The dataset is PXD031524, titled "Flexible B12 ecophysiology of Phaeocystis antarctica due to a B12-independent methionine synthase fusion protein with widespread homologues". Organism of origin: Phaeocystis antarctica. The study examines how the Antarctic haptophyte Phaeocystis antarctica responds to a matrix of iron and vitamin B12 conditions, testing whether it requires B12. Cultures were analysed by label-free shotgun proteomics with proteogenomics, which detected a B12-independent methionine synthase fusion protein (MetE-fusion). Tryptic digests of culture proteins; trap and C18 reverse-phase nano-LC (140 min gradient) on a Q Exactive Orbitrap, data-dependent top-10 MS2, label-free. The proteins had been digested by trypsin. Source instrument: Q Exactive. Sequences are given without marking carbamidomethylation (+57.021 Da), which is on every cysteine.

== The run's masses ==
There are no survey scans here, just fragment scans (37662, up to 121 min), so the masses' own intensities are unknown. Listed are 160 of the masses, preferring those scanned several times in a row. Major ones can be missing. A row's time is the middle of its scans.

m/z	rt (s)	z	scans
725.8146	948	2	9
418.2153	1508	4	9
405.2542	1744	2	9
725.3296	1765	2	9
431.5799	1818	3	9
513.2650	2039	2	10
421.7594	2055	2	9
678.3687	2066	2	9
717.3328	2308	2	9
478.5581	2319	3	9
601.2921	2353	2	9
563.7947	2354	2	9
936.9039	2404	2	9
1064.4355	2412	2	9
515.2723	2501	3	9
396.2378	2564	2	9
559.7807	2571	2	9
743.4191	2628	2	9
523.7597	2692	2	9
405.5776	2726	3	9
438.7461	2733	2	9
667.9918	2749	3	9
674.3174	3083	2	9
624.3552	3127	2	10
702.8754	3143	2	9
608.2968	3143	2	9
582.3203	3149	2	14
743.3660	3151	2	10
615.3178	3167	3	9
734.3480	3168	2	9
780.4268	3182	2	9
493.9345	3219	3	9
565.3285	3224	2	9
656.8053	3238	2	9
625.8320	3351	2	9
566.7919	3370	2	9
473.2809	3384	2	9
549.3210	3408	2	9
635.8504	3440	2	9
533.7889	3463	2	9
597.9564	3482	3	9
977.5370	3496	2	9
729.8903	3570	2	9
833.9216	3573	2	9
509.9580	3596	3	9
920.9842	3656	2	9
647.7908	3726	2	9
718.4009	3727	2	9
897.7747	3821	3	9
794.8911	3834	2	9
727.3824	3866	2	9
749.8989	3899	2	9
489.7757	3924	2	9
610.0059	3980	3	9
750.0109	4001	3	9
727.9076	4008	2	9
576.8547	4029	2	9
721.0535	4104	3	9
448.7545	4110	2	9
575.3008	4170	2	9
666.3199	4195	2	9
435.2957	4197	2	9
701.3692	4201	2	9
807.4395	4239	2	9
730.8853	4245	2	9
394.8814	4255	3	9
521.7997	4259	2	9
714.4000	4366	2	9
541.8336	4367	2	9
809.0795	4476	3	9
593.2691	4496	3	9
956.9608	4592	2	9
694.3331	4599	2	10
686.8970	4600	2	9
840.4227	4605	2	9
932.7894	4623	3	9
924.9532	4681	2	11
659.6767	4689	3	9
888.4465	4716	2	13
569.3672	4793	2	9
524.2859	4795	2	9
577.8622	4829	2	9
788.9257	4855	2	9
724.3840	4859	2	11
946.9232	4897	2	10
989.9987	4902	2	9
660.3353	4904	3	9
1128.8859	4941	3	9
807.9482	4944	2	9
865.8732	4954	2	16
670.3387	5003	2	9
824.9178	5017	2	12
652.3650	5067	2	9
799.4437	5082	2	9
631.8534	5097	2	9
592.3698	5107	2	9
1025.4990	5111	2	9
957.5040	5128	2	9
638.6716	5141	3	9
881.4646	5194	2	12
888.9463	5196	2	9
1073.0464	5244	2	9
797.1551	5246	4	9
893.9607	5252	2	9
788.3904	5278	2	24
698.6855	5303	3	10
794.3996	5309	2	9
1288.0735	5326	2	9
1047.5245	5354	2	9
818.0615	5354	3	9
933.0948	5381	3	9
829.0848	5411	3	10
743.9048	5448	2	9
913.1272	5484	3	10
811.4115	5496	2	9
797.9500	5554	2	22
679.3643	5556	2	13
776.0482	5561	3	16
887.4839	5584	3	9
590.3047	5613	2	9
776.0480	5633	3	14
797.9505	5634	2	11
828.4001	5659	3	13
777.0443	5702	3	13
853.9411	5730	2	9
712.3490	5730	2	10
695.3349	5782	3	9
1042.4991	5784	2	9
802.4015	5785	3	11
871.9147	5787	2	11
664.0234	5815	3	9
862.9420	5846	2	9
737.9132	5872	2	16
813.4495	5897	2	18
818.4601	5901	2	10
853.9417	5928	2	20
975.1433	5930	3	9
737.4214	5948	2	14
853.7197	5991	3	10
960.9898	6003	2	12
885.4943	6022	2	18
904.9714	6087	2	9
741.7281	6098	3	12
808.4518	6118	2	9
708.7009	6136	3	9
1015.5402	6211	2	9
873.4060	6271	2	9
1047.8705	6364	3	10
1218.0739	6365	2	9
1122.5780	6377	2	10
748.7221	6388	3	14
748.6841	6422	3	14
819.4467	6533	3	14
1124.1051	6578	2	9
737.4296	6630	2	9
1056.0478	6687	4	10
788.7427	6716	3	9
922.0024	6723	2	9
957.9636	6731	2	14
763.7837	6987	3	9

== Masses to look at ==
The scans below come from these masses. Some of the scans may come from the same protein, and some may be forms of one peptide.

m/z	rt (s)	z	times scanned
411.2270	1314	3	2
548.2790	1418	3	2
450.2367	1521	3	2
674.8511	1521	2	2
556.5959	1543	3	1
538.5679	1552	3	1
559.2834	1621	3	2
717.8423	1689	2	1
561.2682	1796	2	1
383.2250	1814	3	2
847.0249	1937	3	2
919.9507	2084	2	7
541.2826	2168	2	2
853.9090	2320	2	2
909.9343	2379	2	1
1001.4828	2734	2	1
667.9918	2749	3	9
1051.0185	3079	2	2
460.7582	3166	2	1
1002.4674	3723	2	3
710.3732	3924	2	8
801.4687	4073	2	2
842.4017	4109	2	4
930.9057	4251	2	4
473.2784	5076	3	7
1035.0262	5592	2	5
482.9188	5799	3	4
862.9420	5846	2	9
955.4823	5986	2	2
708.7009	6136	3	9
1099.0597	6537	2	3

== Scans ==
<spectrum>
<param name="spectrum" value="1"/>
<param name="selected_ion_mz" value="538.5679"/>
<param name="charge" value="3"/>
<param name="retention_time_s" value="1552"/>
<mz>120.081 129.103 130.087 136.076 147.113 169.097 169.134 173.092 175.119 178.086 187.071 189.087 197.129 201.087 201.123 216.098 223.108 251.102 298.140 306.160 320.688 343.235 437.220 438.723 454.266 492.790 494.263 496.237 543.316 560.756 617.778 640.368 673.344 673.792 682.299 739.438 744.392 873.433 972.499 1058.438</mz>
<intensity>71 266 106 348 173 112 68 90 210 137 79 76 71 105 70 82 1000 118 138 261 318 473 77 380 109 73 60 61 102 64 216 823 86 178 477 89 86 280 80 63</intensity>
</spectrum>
Hits:
  SYENEDGERVEMR | 99%
Protein: Uncharacterized protein (PANT1444_LOCUS2953, A0A7S0E296)
Peak assignments:
175.119  y(1)
306.160  y(2)
438.723  y(7)^2+
496.237  y(8)^2+
560.756  y(9)^2+
617.778  y(10)^2+
682.299  y(11)^2+
251.102  b(2)
673.344  y(5)-NH3
673.792  y(11)-NH3^2+
223.108  a(2)
187.071  int GE
136.076  immonium Y

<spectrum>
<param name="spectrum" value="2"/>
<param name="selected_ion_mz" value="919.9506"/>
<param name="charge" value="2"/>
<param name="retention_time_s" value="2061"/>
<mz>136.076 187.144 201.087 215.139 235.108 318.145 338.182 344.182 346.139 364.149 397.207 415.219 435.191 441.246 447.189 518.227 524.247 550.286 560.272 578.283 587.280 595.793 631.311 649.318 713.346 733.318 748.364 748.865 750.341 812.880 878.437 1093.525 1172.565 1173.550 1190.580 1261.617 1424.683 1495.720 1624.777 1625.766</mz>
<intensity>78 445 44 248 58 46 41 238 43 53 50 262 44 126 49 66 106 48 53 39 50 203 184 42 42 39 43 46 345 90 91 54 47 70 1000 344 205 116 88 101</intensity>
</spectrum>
Hits:
  TIEAYAPSQKPEGERY | 99%
Protein: Multifunctional fusion protein (rbcS, G9FID9)
Peak assignments:
338.182  y(2)
524.247  y(4)
750.341  y(6)
878.437  y(7)
1093.525  y(9)
1190.580  y(10)
595.793  y(10)^2+
1261.617  y(11)
631.311  y(11)^2+
1424.683  y(12)
1495.720  y(13)
748.364  y(13)^2+
812.880  y(14)^2+
215.139  b(2)
344.182  b(3)
415.219  b(4)
578.283  b(5)
649.318  b(6)
733.318  y(6)-NH3
1172.565  y(10)-H2O
1173.550  y(10)-NH3
587.280  y(10)-NH3^2+
397.207  b(4)-H2O
560.272  b(5)-H2O
187.144  a(2)
550.286  a(5)
201.087  int EA
235.108  int AY
346.139  int EAY-H2O
364.149  int EAY
435.191  int EAYA
441.246  int PSQK
136.076  immonium Y
748.865  y(13)^2+ 13C

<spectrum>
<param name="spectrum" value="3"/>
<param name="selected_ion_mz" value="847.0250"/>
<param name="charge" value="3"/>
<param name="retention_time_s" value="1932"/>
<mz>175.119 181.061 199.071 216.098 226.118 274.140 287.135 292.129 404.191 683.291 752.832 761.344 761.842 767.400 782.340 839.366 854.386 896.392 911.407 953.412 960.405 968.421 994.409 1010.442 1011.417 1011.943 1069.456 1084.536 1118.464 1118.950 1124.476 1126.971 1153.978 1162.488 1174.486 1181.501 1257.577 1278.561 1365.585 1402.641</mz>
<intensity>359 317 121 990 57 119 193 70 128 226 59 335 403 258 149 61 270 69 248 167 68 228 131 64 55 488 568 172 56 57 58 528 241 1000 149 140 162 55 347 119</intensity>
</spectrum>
Hits:
  SQADDSNNWRPSGGGGGGGGSSFGGDR | 99%
Protein: Uncharacterized protein (PANT1444_LOCUS2953, A0A7S0E296)
Peak assignments:
175.119  y(1)
404.191  y(4)
782.340  y(8)
839.366  y(9)
896.392  y(10)
953.412  y(11)
1010.442  y(12)
1124.476  y(14)
1181.501  y(15)
1365.585  y(17)
683.291  y(17)^2+
761.344  y(18)^2+
854.386  y(19)^2+
911.407  y(20)^2+
968.421  y(21)^2+
1011.943  y(22)^2+
1069.456  y(23)^2+
1126.971  y(24)^2+
1162.488  y(25)^2+
216.098  b(2)
287.135  b(3)
1174.486  b(10)
752.832  y(18)-NH3^2+
1118.464  y(24)-NH3^2+
1153.978  y(25)-NH3^2+
199.071  b(2)-NH3
292.129  int SFG
761.842  y(18)^2+ 13C

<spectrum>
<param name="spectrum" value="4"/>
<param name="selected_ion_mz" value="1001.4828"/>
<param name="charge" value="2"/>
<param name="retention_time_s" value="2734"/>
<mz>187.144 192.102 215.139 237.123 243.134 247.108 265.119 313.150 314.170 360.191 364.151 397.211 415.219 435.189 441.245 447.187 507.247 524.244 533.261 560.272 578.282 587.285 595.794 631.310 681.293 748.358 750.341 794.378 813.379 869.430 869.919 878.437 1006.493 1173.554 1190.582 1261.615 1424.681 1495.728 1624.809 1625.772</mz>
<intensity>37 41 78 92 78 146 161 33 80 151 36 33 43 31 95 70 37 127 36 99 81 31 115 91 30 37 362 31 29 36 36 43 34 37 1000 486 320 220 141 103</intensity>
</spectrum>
Compared with scan 2, this peptide measures about 163.06 Da heavier. The peaks in common include that scan's y(7), y(10), y(10)^2+, y(11), y(11)^2+, y(12), y(13) and y(13)^2+. Shifted by that mass: scan 2's b(3) to 507.247 (b(4) here), b(4) to 578.282 (b(5) here).
Hits:
  YTIEAYAPSQKPEGERY | 99%
Protein: Multifunctional fusion protein (rbcS, G9FID9)
Peak assignments:
524.244  y(4)
750.341  y(6)
878.437  y(7)
1006.493  y(8)
1190.582  y(10)
595.794  y(10)^2+
1261.615  y(11)
631.310  y(11)^2+
1424.681  y(12)
1495.728  y(13)
748.358  y(13)^2+
869.430  y(15)^2+
265.119  b(2)
507.247  b(4)
578.282  b(5)
1173.554  y(10)-NH3
587.285  y(10)-NH3^2+
247.108  b(2)-H2O
360.191  b(3)-H2O
560.272  b(5)-H2O
794.378  b(7)-H2O
237.123  a(2)
187.144  int TI-CO
215.139  int TI
243.134  int IE
313.150  int PSQ
314.170  int IEA
364.151  int EAY
415.219  int TIEA
435.189  int EAYA
441.245  int PSQK

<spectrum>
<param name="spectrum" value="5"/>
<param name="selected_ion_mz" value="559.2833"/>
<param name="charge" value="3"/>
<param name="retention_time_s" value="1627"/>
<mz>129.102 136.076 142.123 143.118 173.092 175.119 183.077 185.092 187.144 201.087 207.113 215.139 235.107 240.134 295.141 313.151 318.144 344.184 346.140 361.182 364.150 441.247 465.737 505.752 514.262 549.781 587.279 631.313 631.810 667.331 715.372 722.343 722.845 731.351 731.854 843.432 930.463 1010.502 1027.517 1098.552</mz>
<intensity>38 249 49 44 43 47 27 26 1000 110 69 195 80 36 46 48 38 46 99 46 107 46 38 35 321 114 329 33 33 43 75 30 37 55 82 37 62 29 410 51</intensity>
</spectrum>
Relative to scan 2, this peptide measures about 163.06 Da lighter. Recurring here: that scan's b(2) and b(3). Shifted by that mass: that scan's y(2) to 175.119 (y(1) here), y(4) to 361.182 (y(3) here), y(6) to 587.279 (y(5) here), y(7) to 715.372 (y(6) here), y(9) to 930.463 (y(8) here).
Hits:
  TIEAYAPSQKPEGER | 99%
Protein: Multifunctional fusion protein (rbcS, G9FID9)
Peak assignments:
175.119  y(1)
361.182  y(3)
587.279  y(5)
715.372  y(6)
843.432  y(7)
930.463  y(8)
465.737  y(8)^2+
1027.517  y(9)
514.262  y(9)^2+
1098.552  y(10)
549.781  y(10)^2+
631.313  y(11)^2+
731.351  y(13)^2+
215.139  b(2)
344.184  b(3)
505.752  y(9)-NH3^2+
722.343  y(13)-H2O^2+
722.845  y(13)-NH3^2+
187.144  a(2)
173.092  int EA-CO
183.077  int EA-H2O
185.092  int PS
201.087  int EA
207.113  int AY-CO
235.107  int AY
295.141  int PSQ-H2O
313.151  int PSQ
346.140  int EAY-H2O
364.150  int EAY
441.247  int PSQK
136.076  immonium Y
631.810  y(11)^2+ 13C
731.854  y(13)^2+ 13C

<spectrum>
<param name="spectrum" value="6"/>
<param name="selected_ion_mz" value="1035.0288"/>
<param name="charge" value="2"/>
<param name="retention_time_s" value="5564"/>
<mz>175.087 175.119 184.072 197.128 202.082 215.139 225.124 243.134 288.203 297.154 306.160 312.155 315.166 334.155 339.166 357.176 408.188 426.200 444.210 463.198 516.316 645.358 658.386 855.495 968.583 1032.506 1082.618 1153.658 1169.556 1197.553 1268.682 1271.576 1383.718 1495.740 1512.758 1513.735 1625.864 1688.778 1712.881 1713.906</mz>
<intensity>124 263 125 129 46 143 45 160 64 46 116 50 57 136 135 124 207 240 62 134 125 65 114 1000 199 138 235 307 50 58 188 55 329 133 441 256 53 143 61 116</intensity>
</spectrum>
Hits:
  EINSLEDDANLPIEEVIR | 99%
Protein: Uncharacterized protein (PANT1444_LOCUS18778, A0A7S0NDU5)
Peak assignments:
175.119  y(1)
288.203  y(2)
516.316  y(4)
645.358  y(5)
855.495  y(7)
968.583  y(8)
1082.618  y(9)
1153.658  y(10)
1268.682  y(11)
1383.718  y(12)
1512.758  y(13)
1712.881  y(15)
243.134  b(2)
357.176  b(3)
444.210  b(4)
1495.740  y(13)-NH3
225.124  b(2)-H2O
339.166  b(3)-H2O
426.200  b(4)-H2O
215.139  a(2)
184.072  int NS-H2O
202.082  int NS
297.154  int INS-H2O
315.166  int INS

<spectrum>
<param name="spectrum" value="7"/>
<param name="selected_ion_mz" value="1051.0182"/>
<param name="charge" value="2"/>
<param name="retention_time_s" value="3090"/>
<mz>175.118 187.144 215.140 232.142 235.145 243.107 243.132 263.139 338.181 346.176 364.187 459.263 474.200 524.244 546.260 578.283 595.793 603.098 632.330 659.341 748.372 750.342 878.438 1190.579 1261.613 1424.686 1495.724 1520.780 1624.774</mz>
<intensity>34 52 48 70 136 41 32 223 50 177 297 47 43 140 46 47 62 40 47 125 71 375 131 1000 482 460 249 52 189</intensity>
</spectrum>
Relative to scan 4, the neutral mass is about 99.07 Da heavier. Recurring here: that scan's y(6), y(7), y(10), y(10)^2+, y(11), y(12), y(13) and y(13)^2+. Shifted by that mass: scan 4's b(2) to 364.187 (b(3) here).
Hits:
  VYTIEAYAPSQKPEGERY | 99%
Protein: Multifunctional fusion protein (rbcS, G9FID9)
Peak assignments:
338.181  y(2)
524.244  y(4)
750.342  y(6)
878.438  y(7)
1190.579  y(10)
595.793  y(10)^2+
1261.613  y(11)
1424.686  y(12)
1495.724  y(13)
748.372  y(13)^2+
1624.774  y(14)
263.139  b(2)
364.187  b(3)
346.176  b(3)-H2O
459.263  b(4)-H2O
659.341  b(6)-H2O
235.145  a(2)
187.144  int TI-CO
215.140  int TI

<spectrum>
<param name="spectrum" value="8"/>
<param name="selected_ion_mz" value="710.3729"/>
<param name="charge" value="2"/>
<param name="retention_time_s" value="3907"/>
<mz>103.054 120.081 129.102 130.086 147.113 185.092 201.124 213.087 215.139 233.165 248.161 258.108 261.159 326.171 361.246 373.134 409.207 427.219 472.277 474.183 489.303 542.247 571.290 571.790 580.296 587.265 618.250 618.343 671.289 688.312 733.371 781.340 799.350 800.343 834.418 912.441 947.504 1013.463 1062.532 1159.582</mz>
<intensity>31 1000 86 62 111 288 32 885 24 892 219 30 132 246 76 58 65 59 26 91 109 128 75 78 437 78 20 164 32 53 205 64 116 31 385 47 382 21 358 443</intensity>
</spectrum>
Hits:
  FLPDLTDEQITK | 99%
Protein: Multifunctional fusion protein (rbcS, G9FID9)
Peak assignments:
147.113  y(1)
248.161  y(2)
361.246  y(3)
489.303  y(4)
618.343  y(5)
733.371  y(6)
834.418  y(7)
947.504  y(8)
1062.532  y(9)
1159.582  y(10)
580.296  y(10)^2+
261.159  b(2)
129.102  y(1)-H2O
130.086  y(1)-NH3
472.277  y(4)-NH3
571.290  y(10)-H2O^2+
233.165  a(2)
185.092  int PD-CO
213.087  int PD
215.139  int LT
258.108  int EQ
326.171  int LPD
373.134  int DEQ
427.219  int PDLT
474.183  int TDEQ
542.247  int PDLTD
671.289  int PDLTDE
120.081  immonium F
571.790  y(10)-H2O^2+ 13C

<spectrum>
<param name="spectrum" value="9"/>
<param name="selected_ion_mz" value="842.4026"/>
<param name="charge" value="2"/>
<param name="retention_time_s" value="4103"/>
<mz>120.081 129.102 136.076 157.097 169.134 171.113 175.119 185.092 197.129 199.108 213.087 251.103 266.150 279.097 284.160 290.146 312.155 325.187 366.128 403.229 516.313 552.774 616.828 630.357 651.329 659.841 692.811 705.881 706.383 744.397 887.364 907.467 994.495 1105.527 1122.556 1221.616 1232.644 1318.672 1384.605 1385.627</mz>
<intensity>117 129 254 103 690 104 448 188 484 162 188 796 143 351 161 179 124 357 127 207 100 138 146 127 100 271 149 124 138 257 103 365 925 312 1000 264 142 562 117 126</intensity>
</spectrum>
Hits:
  DYSPVQSYNNLLDR | 99%
Protein: Photosystem I P700 chlorophyll a apoprotein A1 (psaA, G9FI90)
Peak assignments:
175.119  y(1)
290.146  y(2)
403.229  y(3)
516.313  y(4)
630.357  y(5)
744.397  y(6)
907.467  y(7)
994.495  y(8)
1122.556  y(9)
1221.616  y(10)
1318.672  y(11)
659.841  y(11)^2+
279.097  b(2)
366.128  b(3)
1105.527  y(9)-NH3
552.774  y(9)-H2O^2+
651.329  y(11)-NH3^2+
251.103  a(2)
157.097  int SP-CO
169.134  int PV-CO
185.092  int SP
197.129  int PV
266.150  int SPV-H2O
284.160  int SPV
325.187  int PVQ
136.076  immonium Y

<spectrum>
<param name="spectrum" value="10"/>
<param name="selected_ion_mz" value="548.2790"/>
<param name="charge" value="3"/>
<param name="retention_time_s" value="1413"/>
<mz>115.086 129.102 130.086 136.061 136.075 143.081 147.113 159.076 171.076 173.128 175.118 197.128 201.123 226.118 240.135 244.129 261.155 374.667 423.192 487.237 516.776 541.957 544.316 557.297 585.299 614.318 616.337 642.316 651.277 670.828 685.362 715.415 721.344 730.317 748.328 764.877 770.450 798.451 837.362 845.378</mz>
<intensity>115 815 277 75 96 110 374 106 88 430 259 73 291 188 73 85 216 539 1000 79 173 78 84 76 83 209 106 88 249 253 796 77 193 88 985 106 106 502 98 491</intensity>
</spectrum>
Hits:
  LSTGGGTSEHVNQLNK via the M+1 peak | 99%
Protein: Helicase ATP-binding domain-containing protein (PANT1444_LOCUS1975, A0A7S0HAR4)
Peak assignments:
147.113  y(1)
261.155  y(2)
616.337  y(5)
715.415  y(6)
585.299  y(10)^2+
642.316  y(12)^2+
670.828  y(13)^2+
721.344  y(14)^2+
764.877  y(15)^2+
201.123  b(2)
129.102  y(1)-H2O
130.086  y(1)-NH3
244.129  y(2)-NH3
173.128  a(2)

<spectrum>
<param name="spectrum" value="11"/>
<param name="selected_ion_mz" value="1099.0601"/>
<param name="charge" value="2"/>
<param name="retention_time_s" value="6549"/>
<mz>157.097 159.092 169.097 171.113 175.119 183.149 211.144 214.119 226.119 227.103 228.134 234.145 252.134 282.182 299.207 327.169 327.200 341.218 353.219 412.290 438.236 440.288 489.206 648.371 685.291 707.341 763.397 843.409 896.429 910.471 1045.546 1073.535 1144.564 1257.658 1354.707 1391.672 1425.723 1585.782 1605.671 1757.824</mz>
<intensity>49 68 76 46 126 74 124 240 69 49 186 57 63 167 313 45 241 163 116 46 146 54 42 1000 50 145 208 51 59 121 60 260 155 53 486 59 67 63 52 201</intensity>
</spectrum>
Hits:
  VGGLIGDCAPLAYFDPLGFSK | 99%
Protein: Uncharacterized protein (PANT1444_LOCUS1694, A0A7S0E1K9)
Peak assignments:
234.145  y(2)
438.236  y(4)
648.371  y(6)
763.397  y(7)
910.471  y(8)
1073.535  y(9)
1144.564  y(10)
1257.658  y(11)
1354.707  y(12)
1425.723  y(13)
1585.782  y(14)
1757.824  y(16)
157.097  b(2)
214.119  b(3)
327.200  b(4)
440.288  b(5)
843.409  b(9)
299.207  a(4)
412.290  a(5)
169.097  int AP
171.113  int GL
183.149  int PL-CO
211.144  int PL
228.134  int GGL
282.182  int APL
341.218  int GGLI
353.219  int APLA
707.341  int PLAYFD

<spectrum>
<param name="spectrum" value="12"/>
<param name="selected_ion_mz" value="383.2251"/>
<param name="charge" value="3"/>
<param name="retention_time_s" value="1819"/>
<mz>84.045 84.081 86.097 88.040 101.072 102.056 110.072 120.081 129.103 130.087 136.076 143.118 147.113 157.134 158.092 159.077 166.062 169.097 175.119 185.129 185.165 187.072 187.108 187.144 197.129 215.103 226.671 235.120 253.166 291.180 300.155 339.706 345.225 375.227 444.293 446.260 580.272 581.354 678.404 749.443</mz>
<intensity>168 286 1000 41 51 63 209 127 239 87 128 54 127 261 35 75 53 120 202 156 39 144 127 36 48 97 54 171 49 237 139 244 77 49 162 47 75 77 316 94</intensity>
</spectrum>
Hits:
  VDALAPHVVAR | 99%
Protein: EF-hand domain-containing protein (PANT1444_LOCUS6146, A0A7S0EAM5)
Peak assignments:
175.119  y(1)
345.225  y(3)
444.293  y(4)
581.354  y(5)
291.180  y(5)^2+
678.404  y(6)
339.706  y(6)^2+
749.443  y(7)
375.227  y(7)^2+
215.103  b(2)
158.092  y(1)-NH3
187.108  a(2)
157.134  int AL-CO
159.077  int DA-CO
169.097  int AP
185.129  int AL
187.072  int DA
235.120  int PH
300.155  int DAL
86.097  immonium L/I
88.040  immonium D
110.072  immonium H

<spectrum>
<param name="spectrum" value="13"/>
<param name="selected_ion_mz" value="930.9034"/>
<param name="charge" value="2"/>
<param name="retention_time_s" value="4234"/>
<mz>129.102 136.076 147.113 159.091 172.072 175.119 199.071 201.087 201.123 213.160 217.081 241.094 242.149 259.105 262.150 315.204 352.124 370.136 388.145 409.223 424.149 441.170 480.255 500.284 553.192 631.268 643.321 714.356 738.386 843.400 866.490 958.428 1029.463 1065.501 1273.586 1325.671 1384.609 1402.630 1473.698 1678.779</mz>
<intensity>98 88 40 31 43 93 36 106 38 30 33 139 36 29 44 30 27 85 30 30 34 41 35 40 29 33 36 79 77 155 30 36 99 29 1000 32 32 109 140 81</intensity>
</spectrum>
Hits:
  NGSEAEPFADEAYAFSR | 99%
Protein: Uncharacterized protein (PANT1444_LOCUS1369, A0A7S0HCE2)
Peak assignments:
175.119  y(1)
262.150  y(2)
409.223  y(3)
480.255  y(4)
643.321  y(5)
714.356  y(6)
843.400  y(7)
958.428  y(8)
1029.463  y(9)
1273.586  y(11)
1402.630  y(12)
172.072  b(2)
259.105  b(3)
388.145  b(4)
1384.609  y(12)-H2O
241.094  b(3)-H2O
370.136  b(4)-H2O
441.170  b(5)-H2O
199.071  int SE-H2O
201.087  int EA
217.081  int SE
136.076  immonium Y

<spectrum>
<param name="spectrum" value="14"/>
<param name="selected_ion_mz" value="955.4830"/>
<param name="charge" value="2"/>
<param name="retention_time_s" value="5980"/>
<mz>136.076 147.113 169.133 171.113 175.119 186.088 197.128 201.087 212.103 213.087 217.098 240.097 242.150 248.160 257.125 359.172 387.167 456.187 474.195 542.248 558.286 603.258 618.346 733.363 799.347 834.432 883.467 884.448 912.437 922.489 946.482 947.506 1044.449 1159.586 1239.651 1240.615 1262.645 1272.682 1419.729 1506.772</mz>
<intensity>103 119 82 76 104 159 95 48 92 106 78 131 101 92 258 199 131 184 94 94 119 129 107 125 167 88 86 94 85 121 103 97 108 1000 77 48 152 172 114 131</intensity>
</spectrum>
Relative to scan 8, the neutral mass is about 490.22 Da heavier. Recurring here: that scan's y(1), y(2), y(5), y(8) and y(10).
Hits:
  QGAFSFLPDLTDEQITK | 99%
Protein: Multifunctional fusion protein (rbcS, G9FID9)
Peak assignments:
147.113  y(1)
248.160  y(2)
618.346  y(5)
947.506  y(8)
1159.586  y(10)
1419.729  y(12)
1506.772  y(13)
186.088  b(2)
257.125  b(3)
240.097  b(3)-NH3
387.167  b(4)-NH3
474.195  b(5)-NH3
946.482  parent-H2O^2+
213.087  int PD
242.150  int QI
542.248  int PDLTD

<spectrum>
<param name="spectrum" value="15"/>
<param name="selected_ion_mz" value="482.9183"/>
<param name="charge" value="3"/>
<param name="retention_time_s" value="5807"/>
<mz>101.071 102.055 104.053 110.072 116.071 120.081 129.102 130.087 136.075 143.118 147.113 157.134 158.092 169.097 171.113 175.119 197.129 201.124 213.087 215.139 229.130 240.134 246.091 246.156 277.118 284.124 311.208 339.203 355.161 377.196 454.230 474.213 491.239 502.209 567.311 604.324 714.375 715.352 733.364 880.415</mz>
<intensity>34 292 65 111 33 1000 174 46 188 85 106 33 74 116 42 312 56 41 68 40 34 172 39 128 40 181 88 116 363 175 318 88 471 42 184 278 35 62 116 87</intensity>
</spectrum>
Hits:
  DPAAVLFEINMAR | 99%
Protein: Multifunctional fusion protein (rbcS, G9FID9)
Peak assignments:
175.119  y(1)
246.156  y(2)
377.196  y(3)
491.239  y(4)
604.324  y(5)
733.364  y(6)
213.087  b(2)
284.124  b(3)
355.161  b(4)
454.230  b(5)
567.311  b(6)
714.375  b(7)
158.092  y(1)-NH3
229.130  y(2)-NH3
474.213  y(4)-NH3
715.352  y(6)-H2O
143.118  int AV-CO
169.097  int PA
171.113  int AV
240.134  int PAA
246.091  int NM
277.118  int FE
339.203  int PAAV
102.055  immonium E
104.053  immonium M
120.081  immonium F

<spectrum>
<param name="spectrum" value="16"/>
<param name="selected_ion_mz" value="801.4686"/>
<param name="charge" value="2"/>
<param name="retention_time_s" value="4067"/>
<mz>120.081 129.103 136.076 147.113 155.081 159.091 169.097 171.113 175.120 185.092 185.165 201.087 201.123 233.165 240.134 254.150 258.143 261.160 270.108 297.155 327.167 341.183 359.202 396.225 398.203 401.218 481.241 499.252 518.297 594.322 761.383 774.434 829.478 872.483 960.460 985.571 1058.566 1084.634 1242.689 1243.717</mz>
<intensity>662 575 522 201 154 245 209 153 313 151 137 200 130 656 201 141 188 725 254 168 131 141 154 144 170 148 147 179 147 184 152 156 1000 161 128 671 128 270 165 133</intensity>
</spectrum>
Hits:
  LFVSAVGVPTQATIAK | 90%
Protein: Nitronate monooxygenase domain-containing protein (PANT1444_LOCUS14064, A0A7S0EYB6)
Peak assignments:
147.113  y(1)
829.478  y(8)
985.571  y(10)
1084.634  y(11)
261.160  b(2)
518.297  b(5)
129.103  y(1)-H2O
201.123  y(2)-NH3
233.165  a(2)
171.113  int AV
240.134  int VSA-H2O
254.150  int GVP
258.143  int VSA
327.167  int PTQ
398.203  int PTQA
499.252  int PTQAT
120.081  immonium F

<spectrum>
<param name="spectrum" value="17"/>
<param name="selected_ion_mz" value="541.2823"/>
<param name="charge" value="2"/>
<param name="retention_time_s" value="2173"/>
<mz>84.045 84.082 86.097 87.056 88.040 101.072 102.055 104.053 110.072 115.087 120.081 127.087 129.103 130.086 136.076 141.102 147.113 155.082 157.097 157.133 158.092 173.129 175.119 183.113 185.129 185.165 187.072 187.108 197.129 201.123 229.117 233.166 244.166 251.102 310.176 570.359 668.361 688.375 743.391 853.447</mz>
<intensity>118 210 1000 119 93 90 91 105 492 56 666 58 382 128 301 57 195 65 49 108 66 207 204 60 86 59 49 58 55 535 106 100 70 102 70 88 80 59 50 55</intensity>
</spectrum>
Hits:
  DLNAGTSLYK | 90%
Protein: V-type proton ATPase subunit a (PANT1444_LOCUS8176, A0A7S0EJA6)
Peak assignments:
147.113  y(1)
310.176  y(2)
668.361  y(6)
853.447  y(8)
229.117  b(2)
129.103  y(1)-H2O
130.086  y(1)-NH3
88.040  a(1)
201.123  a(2)
84.082  immonium K-NH3
86.097  immonium L/I
87.056  immonium N
136.076  immonium Y

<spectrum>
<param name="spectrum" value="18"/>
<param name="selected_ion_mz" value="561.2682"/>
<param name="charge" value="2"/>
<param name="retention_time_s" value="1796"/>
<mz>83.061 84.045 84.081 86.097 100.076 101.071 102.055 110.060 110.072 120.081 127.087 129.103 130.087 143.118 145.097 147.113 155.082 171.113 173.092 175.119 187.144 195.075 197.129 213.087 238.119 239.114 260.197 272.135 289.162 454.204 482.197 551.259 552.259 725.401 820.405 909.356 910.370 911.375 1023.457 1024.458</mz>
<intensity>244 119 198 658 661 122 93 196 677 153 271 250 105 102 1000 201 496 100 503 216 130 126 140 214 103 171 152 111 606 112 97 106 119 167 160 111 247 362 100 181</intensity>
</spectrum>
Hits:
  (ac)-STATDAASDIK | 90%
Protein: Alpha/beta hydrolase (PANT1444_LOCUS3322, A0A7S0E5S1)
Peak assignments:
147.113  y(1)
260.197  y(2)
820.405  y(8)
129.103  y(1)-H2O
130.087  y(1)-NH3
213.087  b(2)-H2O
102.055  a(1)
552.259  parent-H2O^2+
84.081  immonium K-NH3
86.097  immonium L/I

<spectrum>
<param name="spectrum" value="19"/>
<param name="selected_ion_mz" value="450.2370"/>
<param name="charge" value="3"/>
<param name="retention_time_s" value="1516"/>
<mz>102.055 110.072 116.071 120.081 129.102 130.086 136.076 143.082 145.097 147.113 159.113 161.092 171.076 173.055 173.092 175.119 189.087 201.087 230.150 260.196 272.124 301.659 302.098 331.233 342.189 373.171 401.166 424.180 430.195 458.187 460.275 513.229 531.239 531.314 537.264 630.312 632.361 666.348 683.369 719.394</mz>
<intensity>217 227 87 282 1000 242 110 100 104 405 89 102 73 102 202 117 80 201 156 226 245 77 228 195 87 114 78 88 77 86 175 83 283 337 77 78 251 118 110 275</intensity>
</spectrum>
Hits:
  TKDGEVSTAEALK | 99%
Protein: Thioredoxin domain-containing protein (PANT1444_LOCUS3038, A0A7S0E2L2)
Peak assignments:
147.113  y(1)
260.196  y(2)
331.233  y(3)
460.275  y(4)
531.314  y(5)
632.361  y(6)
719.394  y(7)
230.150  b(2)
173.092  b(3)^2+
531.239  b(5)
630.312  b(6)
129.102  y(1)-H2O
130.086  y(1)-NH3
513.229  b(5)-H2O
161.092  int ST-CO
171.076  int ST-H2O
173.055  int DG
189.087  int ST
201.087  int AE
272.124  int AEA
302.098  int DGE
373.171  int GEVS
401.166  int DGEV
430.195  int KDGE
102.055  immonium E

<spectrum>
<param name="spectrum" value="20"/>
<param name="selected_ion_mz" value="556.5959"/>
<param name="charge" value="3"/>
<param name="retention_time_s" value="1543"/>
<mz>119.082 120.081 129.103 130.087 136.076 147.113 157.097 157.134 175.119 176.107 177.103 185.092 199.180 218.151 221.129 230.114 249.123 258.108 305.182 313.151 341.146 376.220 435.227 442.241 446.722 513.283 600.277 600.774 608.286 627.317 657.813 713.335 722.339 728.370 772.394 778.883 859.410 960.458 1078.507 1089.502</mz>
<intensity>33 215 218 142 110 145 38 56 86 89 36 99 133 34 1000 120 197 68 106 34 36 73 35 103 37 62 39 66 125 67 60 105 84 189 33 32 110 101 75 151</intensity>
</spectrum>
Hits:
  TFTTQETMTNAHSAK | 99%
Protein: Glucose-6-phosphate isomerase (PANT1444_LOCUS5471, A0A7S0ECF0)
Peak assignments:
147.113  y(1)
218.151  y(2)
305.182  y(3)
442.241  y(4)
513.283  y(5)
627.317  y(6)
728.370  y(7)
859.410  y(8)
960.458  y(9)
1089.502  y(10)
249.123  b(2)
129.103  y(1)-H2O
130.087  y(1)-NH3
600.277  y(11)-H2O^2+
600.774  y(11)-NH3^2+
221.129  a(2)
230.114  int TQ
258.108  int QE
120.081  immonium F

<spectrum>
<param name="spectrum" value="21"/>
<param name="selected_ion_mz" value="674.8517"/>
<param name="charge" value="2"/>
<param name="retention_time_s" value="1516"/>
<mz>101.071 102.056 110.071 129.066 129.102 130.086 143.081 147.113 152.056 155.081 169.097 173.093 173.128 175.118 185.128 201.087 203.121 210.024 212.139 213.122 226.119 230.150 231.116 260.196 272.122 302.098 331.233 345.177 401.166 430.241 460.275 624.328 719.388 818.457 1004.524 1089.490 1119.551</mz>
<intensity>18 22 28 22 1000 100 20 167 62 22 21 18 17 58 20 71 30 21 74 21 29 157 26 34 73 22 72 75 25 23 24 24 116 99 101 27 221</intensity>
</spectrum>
Same neutral mass as scan 19, at another charge and at about the same time. The peaks in common include that scan's b(2), y(1), y(2), y(3), y(4) and y(7).
Hits:
  TKDGEVSTAEALK | 99%
Protein: Thioredoxin domain-containing protein (PANT1444_LOCUS3038, A0A7S0E2L2)
Peak assignments:
147.113  y(1)
260.196  y(2)
331.233  y(3)
460.275  y(4)
719.388  y(7)
818.457  y(8)
1004.524  y(10)
1119.551  y(11)
624.328  y(12)^2+
230.150  b(2)
345.177  b(3)
129.102  y(1)-H2O
130.086  y(1)-NH3
212.139  b(2)-H2O
213.122  b(2)-NH3
155.081  int TA-H2O
173.093  int TA
185.128  int AL
201.087  int AE
272.122  int AEA
302.098  int DGE
401.166  int DGEV
102.056  immonium E

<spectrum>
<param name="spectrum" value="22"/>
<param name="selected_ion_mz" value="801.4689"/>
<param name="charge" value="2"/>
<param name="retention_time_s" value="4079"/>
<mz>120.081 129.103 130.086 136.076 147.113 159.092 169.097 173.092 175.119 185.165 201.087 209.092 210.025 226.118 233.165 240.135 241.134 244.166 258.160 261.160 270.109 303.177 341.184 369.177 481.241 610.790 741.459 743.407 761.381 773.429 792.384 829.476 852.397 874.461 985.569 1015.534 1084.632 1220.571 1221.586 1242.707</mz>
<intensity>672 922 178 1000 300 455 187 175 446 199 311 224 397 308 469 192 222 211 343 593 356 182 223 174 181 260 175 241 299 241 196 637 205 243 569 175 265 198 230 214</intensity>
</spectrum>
The same precursor as scan 16 and at about the same time. The peaks in common include scan 16's b(2), y(1), y(8), y(10) and y(11).
Hits:
  LFVSAVGVPTQATIAK | 90%
Protein: Nitronate monooxygenase domain-containing protein (PANT1444_LOCUS14064, A0A7S0EYB6)
Peak assignments:
147.113  y(1)
829.476  y(8)
985.569  y(10)
1084.632  y(11)
1242.707  y(13)
261.160  b(2)
129.103  y(1)-H2O
130.086  y(1)-NH3
233.165  a(2)
120.081  immonium F

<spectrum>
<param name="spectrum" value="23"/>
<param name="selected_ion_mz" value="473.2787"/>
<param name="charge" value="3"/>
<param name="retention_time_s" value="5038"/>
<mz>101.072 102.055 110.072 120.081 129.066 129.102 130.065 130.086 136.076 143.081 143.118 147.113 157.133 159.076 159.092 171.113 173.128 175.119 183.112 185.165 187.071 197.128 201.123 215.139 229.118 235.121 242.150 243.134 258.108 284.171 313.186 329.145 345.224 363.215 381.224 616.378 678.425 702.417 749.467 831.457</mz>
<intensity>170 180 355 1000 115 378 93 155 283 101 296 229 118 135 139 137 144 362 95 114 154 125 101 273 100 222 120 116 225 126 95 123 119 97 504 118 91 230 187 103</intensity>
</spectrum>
Hits:
  AGLDAAAVAALLPHK | 99%
Protein: Glucose-6-phosphate isomerase (PANT1444_LOCUS5471, A0A7S0ECF0)
Peak assignments:
147.113  y(1)
284.171  y(2)
381.224  y(3)
678.425  y(6)
749.467  y(7)
129.066  b(2)
242.150  b(3)
129.102  y(1)-H2O
130.086  y(1)-NH3
363.215  y(3)-H2O
101.072  a(2)
258.108  int DAA
313.186  int AAAV
329.145  int DAAA
110.072  immonium H

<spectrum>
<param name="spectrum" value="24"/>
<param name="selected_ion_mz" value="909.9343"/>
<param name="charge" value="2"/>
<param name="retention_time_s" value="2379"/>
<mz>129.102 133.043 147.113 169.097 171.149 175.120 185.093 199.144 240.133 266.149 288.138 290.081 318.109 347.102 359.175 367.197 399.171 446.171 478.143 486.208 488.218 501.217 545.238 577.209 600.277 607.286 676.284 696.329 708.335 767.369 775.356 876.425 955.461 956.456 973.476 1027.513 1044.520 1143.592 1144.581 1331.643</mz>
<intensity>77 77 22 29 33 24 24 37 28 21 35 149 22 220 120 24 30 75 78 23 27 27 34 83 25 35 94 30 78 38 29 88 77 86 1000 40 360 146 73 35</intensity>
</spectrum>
Hits:
  VVCEGMVAPPATSNQMK | 99%
Protein: tRNA-binding domain-containing protein (PANT1444_LOCUS1034, A0A7S0HC01)
Peak assignments:
147.113  y(1)
607.286  y(5)
708.335  y(6)
876.425  y(8)
973.476  y(9)
1044.520  y(10)
1143.592  y(11)
1331.643  y(13)
199.144  b(2)
359.175  b(3)
488.218  b(4)
545.238  b(5)
676.284  b(6)
129.102  y(1)-H2O
955.461  y(9)-H2O
956.456  y(9)-NH3
171.149  a(2)
169.097  int AP
266.149  int APP
288.138  int GMV
290.081  int CE
318.109  int EGM
347.102  int CEG
367.197  int PPAT
446.171  int VCEG
478.143  int CEGM
133.043  immonium C(cam)

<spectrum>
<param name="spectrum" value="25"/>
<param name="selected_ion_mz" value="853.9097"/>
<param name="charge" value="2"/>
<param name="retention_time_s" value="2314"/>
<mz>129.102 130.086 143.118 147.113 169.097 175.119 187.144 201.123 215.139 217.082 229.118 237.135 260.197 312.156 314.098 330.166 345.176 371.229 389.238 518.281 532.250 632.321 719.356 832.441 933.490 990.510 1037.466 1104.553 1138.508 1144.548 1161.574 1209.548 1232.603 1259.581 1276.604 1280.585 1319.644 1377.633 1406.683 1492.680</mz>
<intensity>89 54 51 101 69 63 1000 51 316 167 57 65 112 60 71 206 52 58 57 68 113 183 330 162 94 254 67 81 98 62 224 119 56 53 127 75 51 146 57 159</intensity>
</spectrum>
Hits:
  TLDTDGNGTLSNEELK | 99%
Protein: EF-hand domain-containing protein (PANT1444_LOCUS6146, A0A7S0EAM5)
Peak assignments:
147.113  y(1)
260.197  y(2)
389.238  y(3)
518.281  y(4)
632.321  y(5)
719.356  y(6)
832.441  y(7)
933.490  y(8)
990.510  y(9)
1104.553  y(10)
1161.574  y(11)
1276.604  y(12)
1492.680  y(14)
215.139  b(2)
330.166  b(3)
129.102  y(1)-H2O
130.086  y(1)-NH3
371.229  y(3)-H2O
1144.548  y(11)-NH3
1259.581  y(12)-NH3
312.156  b(3)-H2O
187.144  a(2)
201.123  int LS
217.082  int DT
229.118  int LD
Probably mixed in: EGELAATTQENDAGFR, charge 2, m/z 854.89; its peaks: y(1) 175.119, y(9) 1037.466, y(10) 1138.508, y(11) 1209.548, y(12) 1280.585

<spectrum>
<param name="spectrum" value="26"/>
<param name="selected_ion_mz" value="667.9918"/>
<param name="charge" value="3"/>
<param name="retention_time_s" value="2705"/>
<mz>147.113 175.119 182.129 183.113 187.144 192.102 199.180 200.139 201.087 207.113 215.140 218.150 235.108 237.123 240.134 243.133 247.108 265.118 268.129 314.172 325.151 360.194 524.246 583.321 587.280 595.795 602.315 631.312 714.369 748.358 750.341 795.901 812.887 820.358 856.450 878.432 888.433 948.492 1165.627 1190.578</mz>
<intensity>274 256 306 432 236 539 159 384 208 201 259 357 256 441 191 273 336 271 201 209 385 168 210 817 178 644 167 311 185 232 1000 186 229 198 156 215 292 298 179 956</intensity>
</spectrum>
The same neutral mass as scan 4, at another charge and at about the same time. Recurring here: that scan's b(2), y(4), y(6), y(7), y(10), y(10)^2+, y(11)^2+ and y(13)^2+.
Hits:
  YTIEAYAPSQKPEGERY | 99%
Protein: Multifunctional fusion protein (rbcS, G9FID9)
Peak assignments:
524.246  y(4)
750.341  y(6)
878.432  y(7)
1190.578  y(10)
595.795  y(10)^2+
631.312  y(11)^2+
748.358  y(13)^2+
812.887  y(14)^2+
265.118  b(2)
587.280  y(10)-NH3^2+
247.108  b(2)-H2O
360.194  b(3)-H2O
237.123  a(2)
187.144  int TI-CO
201.087  int EA
207.113  int AY-CO
215.140  int TI
235.108  int AY
243.133  int IE
314.172  int IEA

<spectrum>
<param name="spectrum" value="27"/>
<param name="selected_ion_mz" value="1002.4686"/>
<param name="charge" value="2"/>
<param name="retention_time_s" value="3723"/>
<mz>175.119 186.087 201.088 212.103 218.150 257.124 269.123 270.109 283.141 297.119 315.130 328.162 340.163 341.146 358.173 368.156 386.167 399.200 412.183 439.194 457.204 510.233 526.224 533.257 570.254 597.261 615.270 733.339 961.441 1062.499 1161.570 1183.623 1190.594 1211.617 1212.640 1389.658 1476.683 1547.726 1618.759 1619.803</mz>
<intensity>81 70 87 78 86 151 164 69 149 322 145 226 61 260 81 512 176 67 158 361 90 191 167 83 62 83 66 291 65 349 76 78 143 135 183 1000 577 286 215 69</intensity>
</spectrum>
Hits: no confident match

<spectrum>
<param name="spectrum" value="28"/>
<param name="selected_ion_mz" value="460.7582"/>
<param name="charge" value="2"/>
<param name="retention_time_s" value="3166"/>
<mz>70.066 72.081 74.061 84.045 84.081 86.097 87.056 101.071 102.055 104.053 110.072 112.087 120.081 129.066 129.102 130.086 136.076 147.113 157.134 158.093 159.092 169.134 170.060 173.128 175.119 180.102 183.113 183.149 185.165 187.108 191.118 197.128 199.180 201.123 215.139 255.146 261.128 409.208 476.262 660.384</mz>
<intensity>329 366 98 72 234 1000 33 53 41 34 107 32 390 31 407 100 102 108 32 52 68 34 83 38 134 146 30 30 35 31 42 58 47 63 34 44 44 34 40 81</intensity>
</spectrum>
Hits:
  LM(ox)ALGFPR | 90%
Protein: UV excision repair protein RAD23 (PANT1444_LOCUS20866, A0A7S0NGK0)
Peak assignments:
175.119  y(1)
476.262  y(4)
660.384  y(6)
261.128  b(2)
158.093  y(1)-NH3
255.146  y(2)-NH3
197.128  b(2)-CH4SO
70.066  immonium P
86.097  immonium L/I
104.053  immonium M
112.087  immonium R-NH3
120.081  immonium F

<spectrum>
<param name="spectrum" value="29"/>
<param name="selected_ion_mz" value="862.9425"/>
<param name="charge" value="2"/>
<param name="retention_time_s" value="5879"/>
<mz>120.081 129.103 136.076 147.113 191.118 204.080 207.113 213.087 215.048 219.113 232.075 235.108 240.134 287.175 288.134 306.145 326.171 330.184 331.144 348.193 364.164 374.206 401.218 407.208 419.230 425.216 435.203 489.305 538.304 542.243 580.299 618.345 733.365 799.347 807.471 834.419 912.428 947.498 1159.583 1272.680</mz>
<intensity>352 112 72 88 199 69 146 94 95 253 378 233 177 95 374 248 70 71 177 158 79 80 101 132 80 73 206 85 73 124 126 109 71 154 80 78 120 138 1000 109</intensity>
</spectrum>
Compared with scan 14, this peptide measures about 185.08 Da lighter. The peaks in common include that scan's y(1), y(5), y(8) and y(10).
Hits:
  AFSFLPDLTDEQITK | 99%
Protein: Multifunctional fusion protein (rbcS, G9FID9)
Peak assignments:
147.113  y(1)
489.305  y(4)
618.345  y(5)
733.365  y(6)
834.419  y(7)
947.498  y(8)
1159.583  y(10)
580.299  y(10)^2+
1272.680  y(11)
219.113  b(2)
306.145  b(3)
129.103  y(1)-H2O
288.134  b(3)-H2O
435.203  b(4)-H2O
191.118  a(2)
207.113  int FS-CO
213.087  int PD
235.108  int FS
326.171  int LPD
330.184  int SFL-H2O
348.193  int SFL
542.243  int PDLTD
120.081  immonium F

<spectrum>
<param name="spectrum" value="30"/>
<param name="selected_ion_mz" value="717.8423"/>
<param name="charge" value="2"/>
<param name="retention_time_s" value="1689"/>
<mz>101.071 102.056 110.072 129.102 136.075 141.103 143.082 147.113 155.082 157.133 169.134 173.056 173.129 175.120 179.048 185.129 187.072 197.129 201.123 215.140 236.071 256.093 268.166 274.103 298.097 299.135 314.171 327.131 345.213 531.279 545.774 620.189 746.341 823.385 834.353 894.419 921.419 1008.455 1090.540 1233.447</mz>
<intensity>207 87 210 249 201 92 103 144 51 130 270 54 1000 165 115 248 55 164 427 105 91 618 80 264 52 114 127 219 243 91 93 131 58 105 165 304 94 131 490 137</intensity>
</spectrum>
Hits:
  DGTAPVAYEGEPTK | 99%
Protein: Endoplasmic reticulum resident protein 29 C-terminal domain-containing protein (PANT1444_LOCUS6485, A0A7S0HJ98)
Peak assignments:
147.113  y(1)
345.213  y(3)
531.279  y(5)
823.385  y(7)
894.419  y(8)
1090.540  y(10)
545.774  y(10)^2+
173.056  b(2)
274.103  b(3)
129.102  y(1)-H2O
256.093  b(3)-H2O
327.131  b(4)-H2O
268.166  int APV
102.056  immonium E
136.075  immonium Y

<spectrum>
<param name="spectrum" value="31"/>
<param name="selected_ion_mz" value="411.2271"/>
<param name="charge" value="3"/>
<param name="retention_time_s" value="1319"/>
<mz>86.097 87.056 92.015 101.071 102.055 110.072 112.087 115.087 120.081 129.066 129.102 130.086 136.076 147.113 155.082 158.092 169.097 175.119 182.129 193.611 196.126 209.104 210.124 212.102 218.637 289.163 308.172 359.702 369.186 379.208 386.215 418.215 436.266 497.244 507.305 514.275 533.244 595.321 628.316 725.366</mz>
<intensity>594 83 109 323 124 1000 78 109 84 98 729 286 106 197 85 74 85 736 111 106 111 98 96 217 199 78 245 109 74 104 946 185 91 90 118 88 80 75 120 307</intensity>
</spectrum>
Hits:
  KGLHAPNQPNR | 99%
Protein: Uncharacterized protein (PANT1444_LOCUS1369, A0A7S0HCE2)
Peak assignments:
175.119  y(1)
289.163  y(2)
386.215  y(3)
193.611  y(3)^2+
514.275  y(4)
628.316  y(5)
725.366  y(6)
436.266  b(4)
218.637  b(4)^2+
507.305  b(5)
359.702  b(7)^2+
158.092  y(1)-NH3
369.186  y(3)-NH3
497.244  y(4)-NH3
169.097  b(2)-NH3
210.124  b(4)-NH3^2+
209.104  int HA
212.102  int PN
308.172  int GLH
379.208  int GLHA
86.097  immonium L/I
87.056  immonium N
101.071  immonium Q
110.072  immonium H
112.087  immonium R-NH3

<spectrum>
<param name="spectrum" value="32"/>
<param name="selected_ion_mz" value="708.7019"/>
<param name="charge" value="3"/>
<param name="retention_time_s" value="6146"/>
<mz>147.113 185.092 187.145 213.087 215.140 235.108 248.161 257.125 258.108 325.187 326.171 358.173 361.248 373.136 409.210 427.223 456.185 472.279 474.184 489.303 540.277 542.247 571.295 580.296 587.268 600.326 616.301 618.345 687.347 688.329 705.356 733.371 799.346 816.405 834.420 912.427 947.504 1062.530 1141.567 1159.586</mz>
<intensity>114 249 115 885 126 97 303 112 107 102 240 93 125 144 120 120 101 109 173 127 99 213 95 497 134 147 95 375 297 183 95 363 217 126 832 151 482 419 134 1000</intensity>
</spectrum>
Against scan 14, the neutral mass is about 214.13 Da heavier. Recurring here: that scan's y(1), y(2), y(5), y(8) and y(10).
Hits:
  LTQGAFSFLPDLTDEQITK | 99%
Protein: Multifunctional fusion protein (rbcS, G9FID9)
Peak assignments:
147.113  y(1)
248.161  y(2)
361.248  y(3)
489.303  y(4)
618.345  y(5)
733.371  y(6)
834.420  y(7)
947.504  y(8)
1062.530  y(9)
1159.586  y(10)
580.296  y(10)^2+
215.140  b(2)
705.356  b(7)
472.279  y(4)-NH3
816.405  y(7)-H2O
1141.567  y(10)-H2O
571.295  y(10)-H2O^2+
325.187  b(3)-H2O
326.171  b(3)-NH3
687.347  b(7)-H2O
688.329  b(7)-NH3
187.145  a(2)
185.092  int PD-CO
213.087  int PD
235.108  int FS
257.125  int QGA
258.108  int EQ
358.173  int TQGA
373.136  int DEQ
474.184  int TDEQ
542.247  int PDLTD

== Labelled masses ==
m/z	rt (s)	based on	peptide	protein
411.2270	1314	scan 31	KGLHAPNQPNR	Uncharacterized protein (A0A7S0HCE2)
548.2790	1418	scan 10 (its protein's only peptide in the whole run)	LSTGGGTSEHVNQLNK via the M+1 peak	Helicase ATP-binding domain-containing protein (A0A7S0HAR4) (rests on one peptide)
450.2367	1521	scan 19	TKDGEVSTAEALK	Thioredoxin domain-containing protein (A0A7S0E2L2)
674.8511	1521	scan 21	TKDGEVSTAEALK	Thioredoxin domain-containing protein (A0A7S0E2L2)
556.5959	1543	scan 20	TFTTQETMTNAHSAK	Glucose-6-phosphate isomerase (A0A7S0ECF0)
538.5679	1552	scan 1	SYENEDGERVEMR	Uncharacterized protein (A0A7S0E296)
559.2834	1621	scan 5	TIEAYAPSQKPEGER	rbcS
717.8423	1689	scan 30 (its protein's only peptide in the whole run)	DGTAPVAYEGEPTK	Endoplasmic reticulum resident protein 29 C-terminal domain-containing protein (A0A7S0HJ98) (rests on one peptide)
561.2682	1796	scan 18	(ac)-STATDAASDIK	Alpha/beta hydrolase (A0A7S0E5S1)
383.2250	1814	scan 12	VDALAPHVVAR	EF-hand domain-containing protein (A0A7S0EAM5)
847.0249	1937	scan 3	SQADDSNNWRPSGGGGGGGGSSFGGDR	Uncharacterized protein (A0A7S0E296)
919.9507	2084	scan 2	TIEAYAPSQKPEGERY	rbcS
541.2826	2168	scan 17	DLNAGTSLYK	V-type proton ATPase subunit a (A0A7S0EJA6)
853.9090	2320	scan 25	TLDTDGNGTLSNEELK	EF-hand domain-containing protein (A0A7S0EAM5)
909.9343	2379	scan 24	VVCEGMVAPPATSNQMK	tRNA-binding domain-containing protein (A0A7S0HC01)
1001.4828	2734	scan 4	YTIEAYAPSQKPEGERY	rbcS
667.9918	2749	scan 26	YTIEAYAPSQKPEGERY	rbcS
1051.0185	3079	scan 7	VYTIEAYAPSQKPEGERY	rbcS
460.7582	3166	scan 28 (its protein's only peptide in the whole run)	LM(ox)ALGFPR	UV excision repair protein RAD23 (A0A7S0NGK0) (rests on one peptide)
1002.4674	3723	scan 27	unassigned	-
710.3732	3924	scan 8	FLPDLTDEQITK	rbcS
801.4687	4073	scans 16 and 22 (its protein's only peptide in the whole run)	LFVSAVGVPTQATIAK	Nitronate monooxygenase domain-containing protein (A0A7S0EYB6) (rests on one peptide)
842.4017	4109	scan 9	DYSPVQSYNNLLDR	psaA
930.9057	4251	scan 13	NGSEAEPFADEAYAFSR	Uncharacterized protein (A0A7S0HCE2)
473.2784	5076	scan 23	AGLDAAAVAALLPHK	Glucose-6-phosphate isomerase (A0A7S0ECF0)
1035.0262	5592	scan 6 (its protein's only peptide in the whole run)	EINSLEDDANLPIEEVIR	Uncharacterized protein (A0A7S0NDU5) (rests on one peptide)
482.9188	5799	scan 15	DPAAVLFEINMAR	rbcS
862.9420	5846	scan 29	AFSFLPDLTDEQITK	rbcS
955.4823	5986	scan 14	QGAFSFLPDLTDEQITK	rbcS
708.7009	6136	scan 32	LTQGAFSFLPDLTDEQITK	rbcS
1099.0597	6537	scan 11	VGGLIGDCAPLAYFDPLGFSK	Uncharacterized protein (A0A7S0E1K9)

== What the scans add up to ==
- Scans 1 and 3: 2 peptides of Uncharacterized protein (PANT1444_LOCUS2953, A0A7S0E296). These scans cover residues 79-118 of its 128 residues.
- Scans 2, 4, 5, 7, 8, 14, 15, 26, 29 and 32: 9 peptides of Multifunctional fusion protein (rbcS, G9FID9). These scans cover residues 3-21, 60-72 and 122-139 of its 139 residues.
- Scans 12 and 25: 2 peptides of EF-hand domain-containing protein (PANT1444_LOCUS6146, A0A7S0EAM5). These scans cover residues 56-71 and 80-90 of its 187 residues.
- Scans 13 and 31: 2 peptides of Uncharacterized protein (PANT1444_LOCUS1369, A0A7S0HCE2). These scans cover residues 382-392 and 459-475 of its 806 residues.
- Scans 20 and 23: 2 peptides of Glucose-6-phosphate isomerase (PANT1444_LOCUS5471, A0A7S0ECF0). These scans cover residues 207-221 and 445-459 of its 551 residues.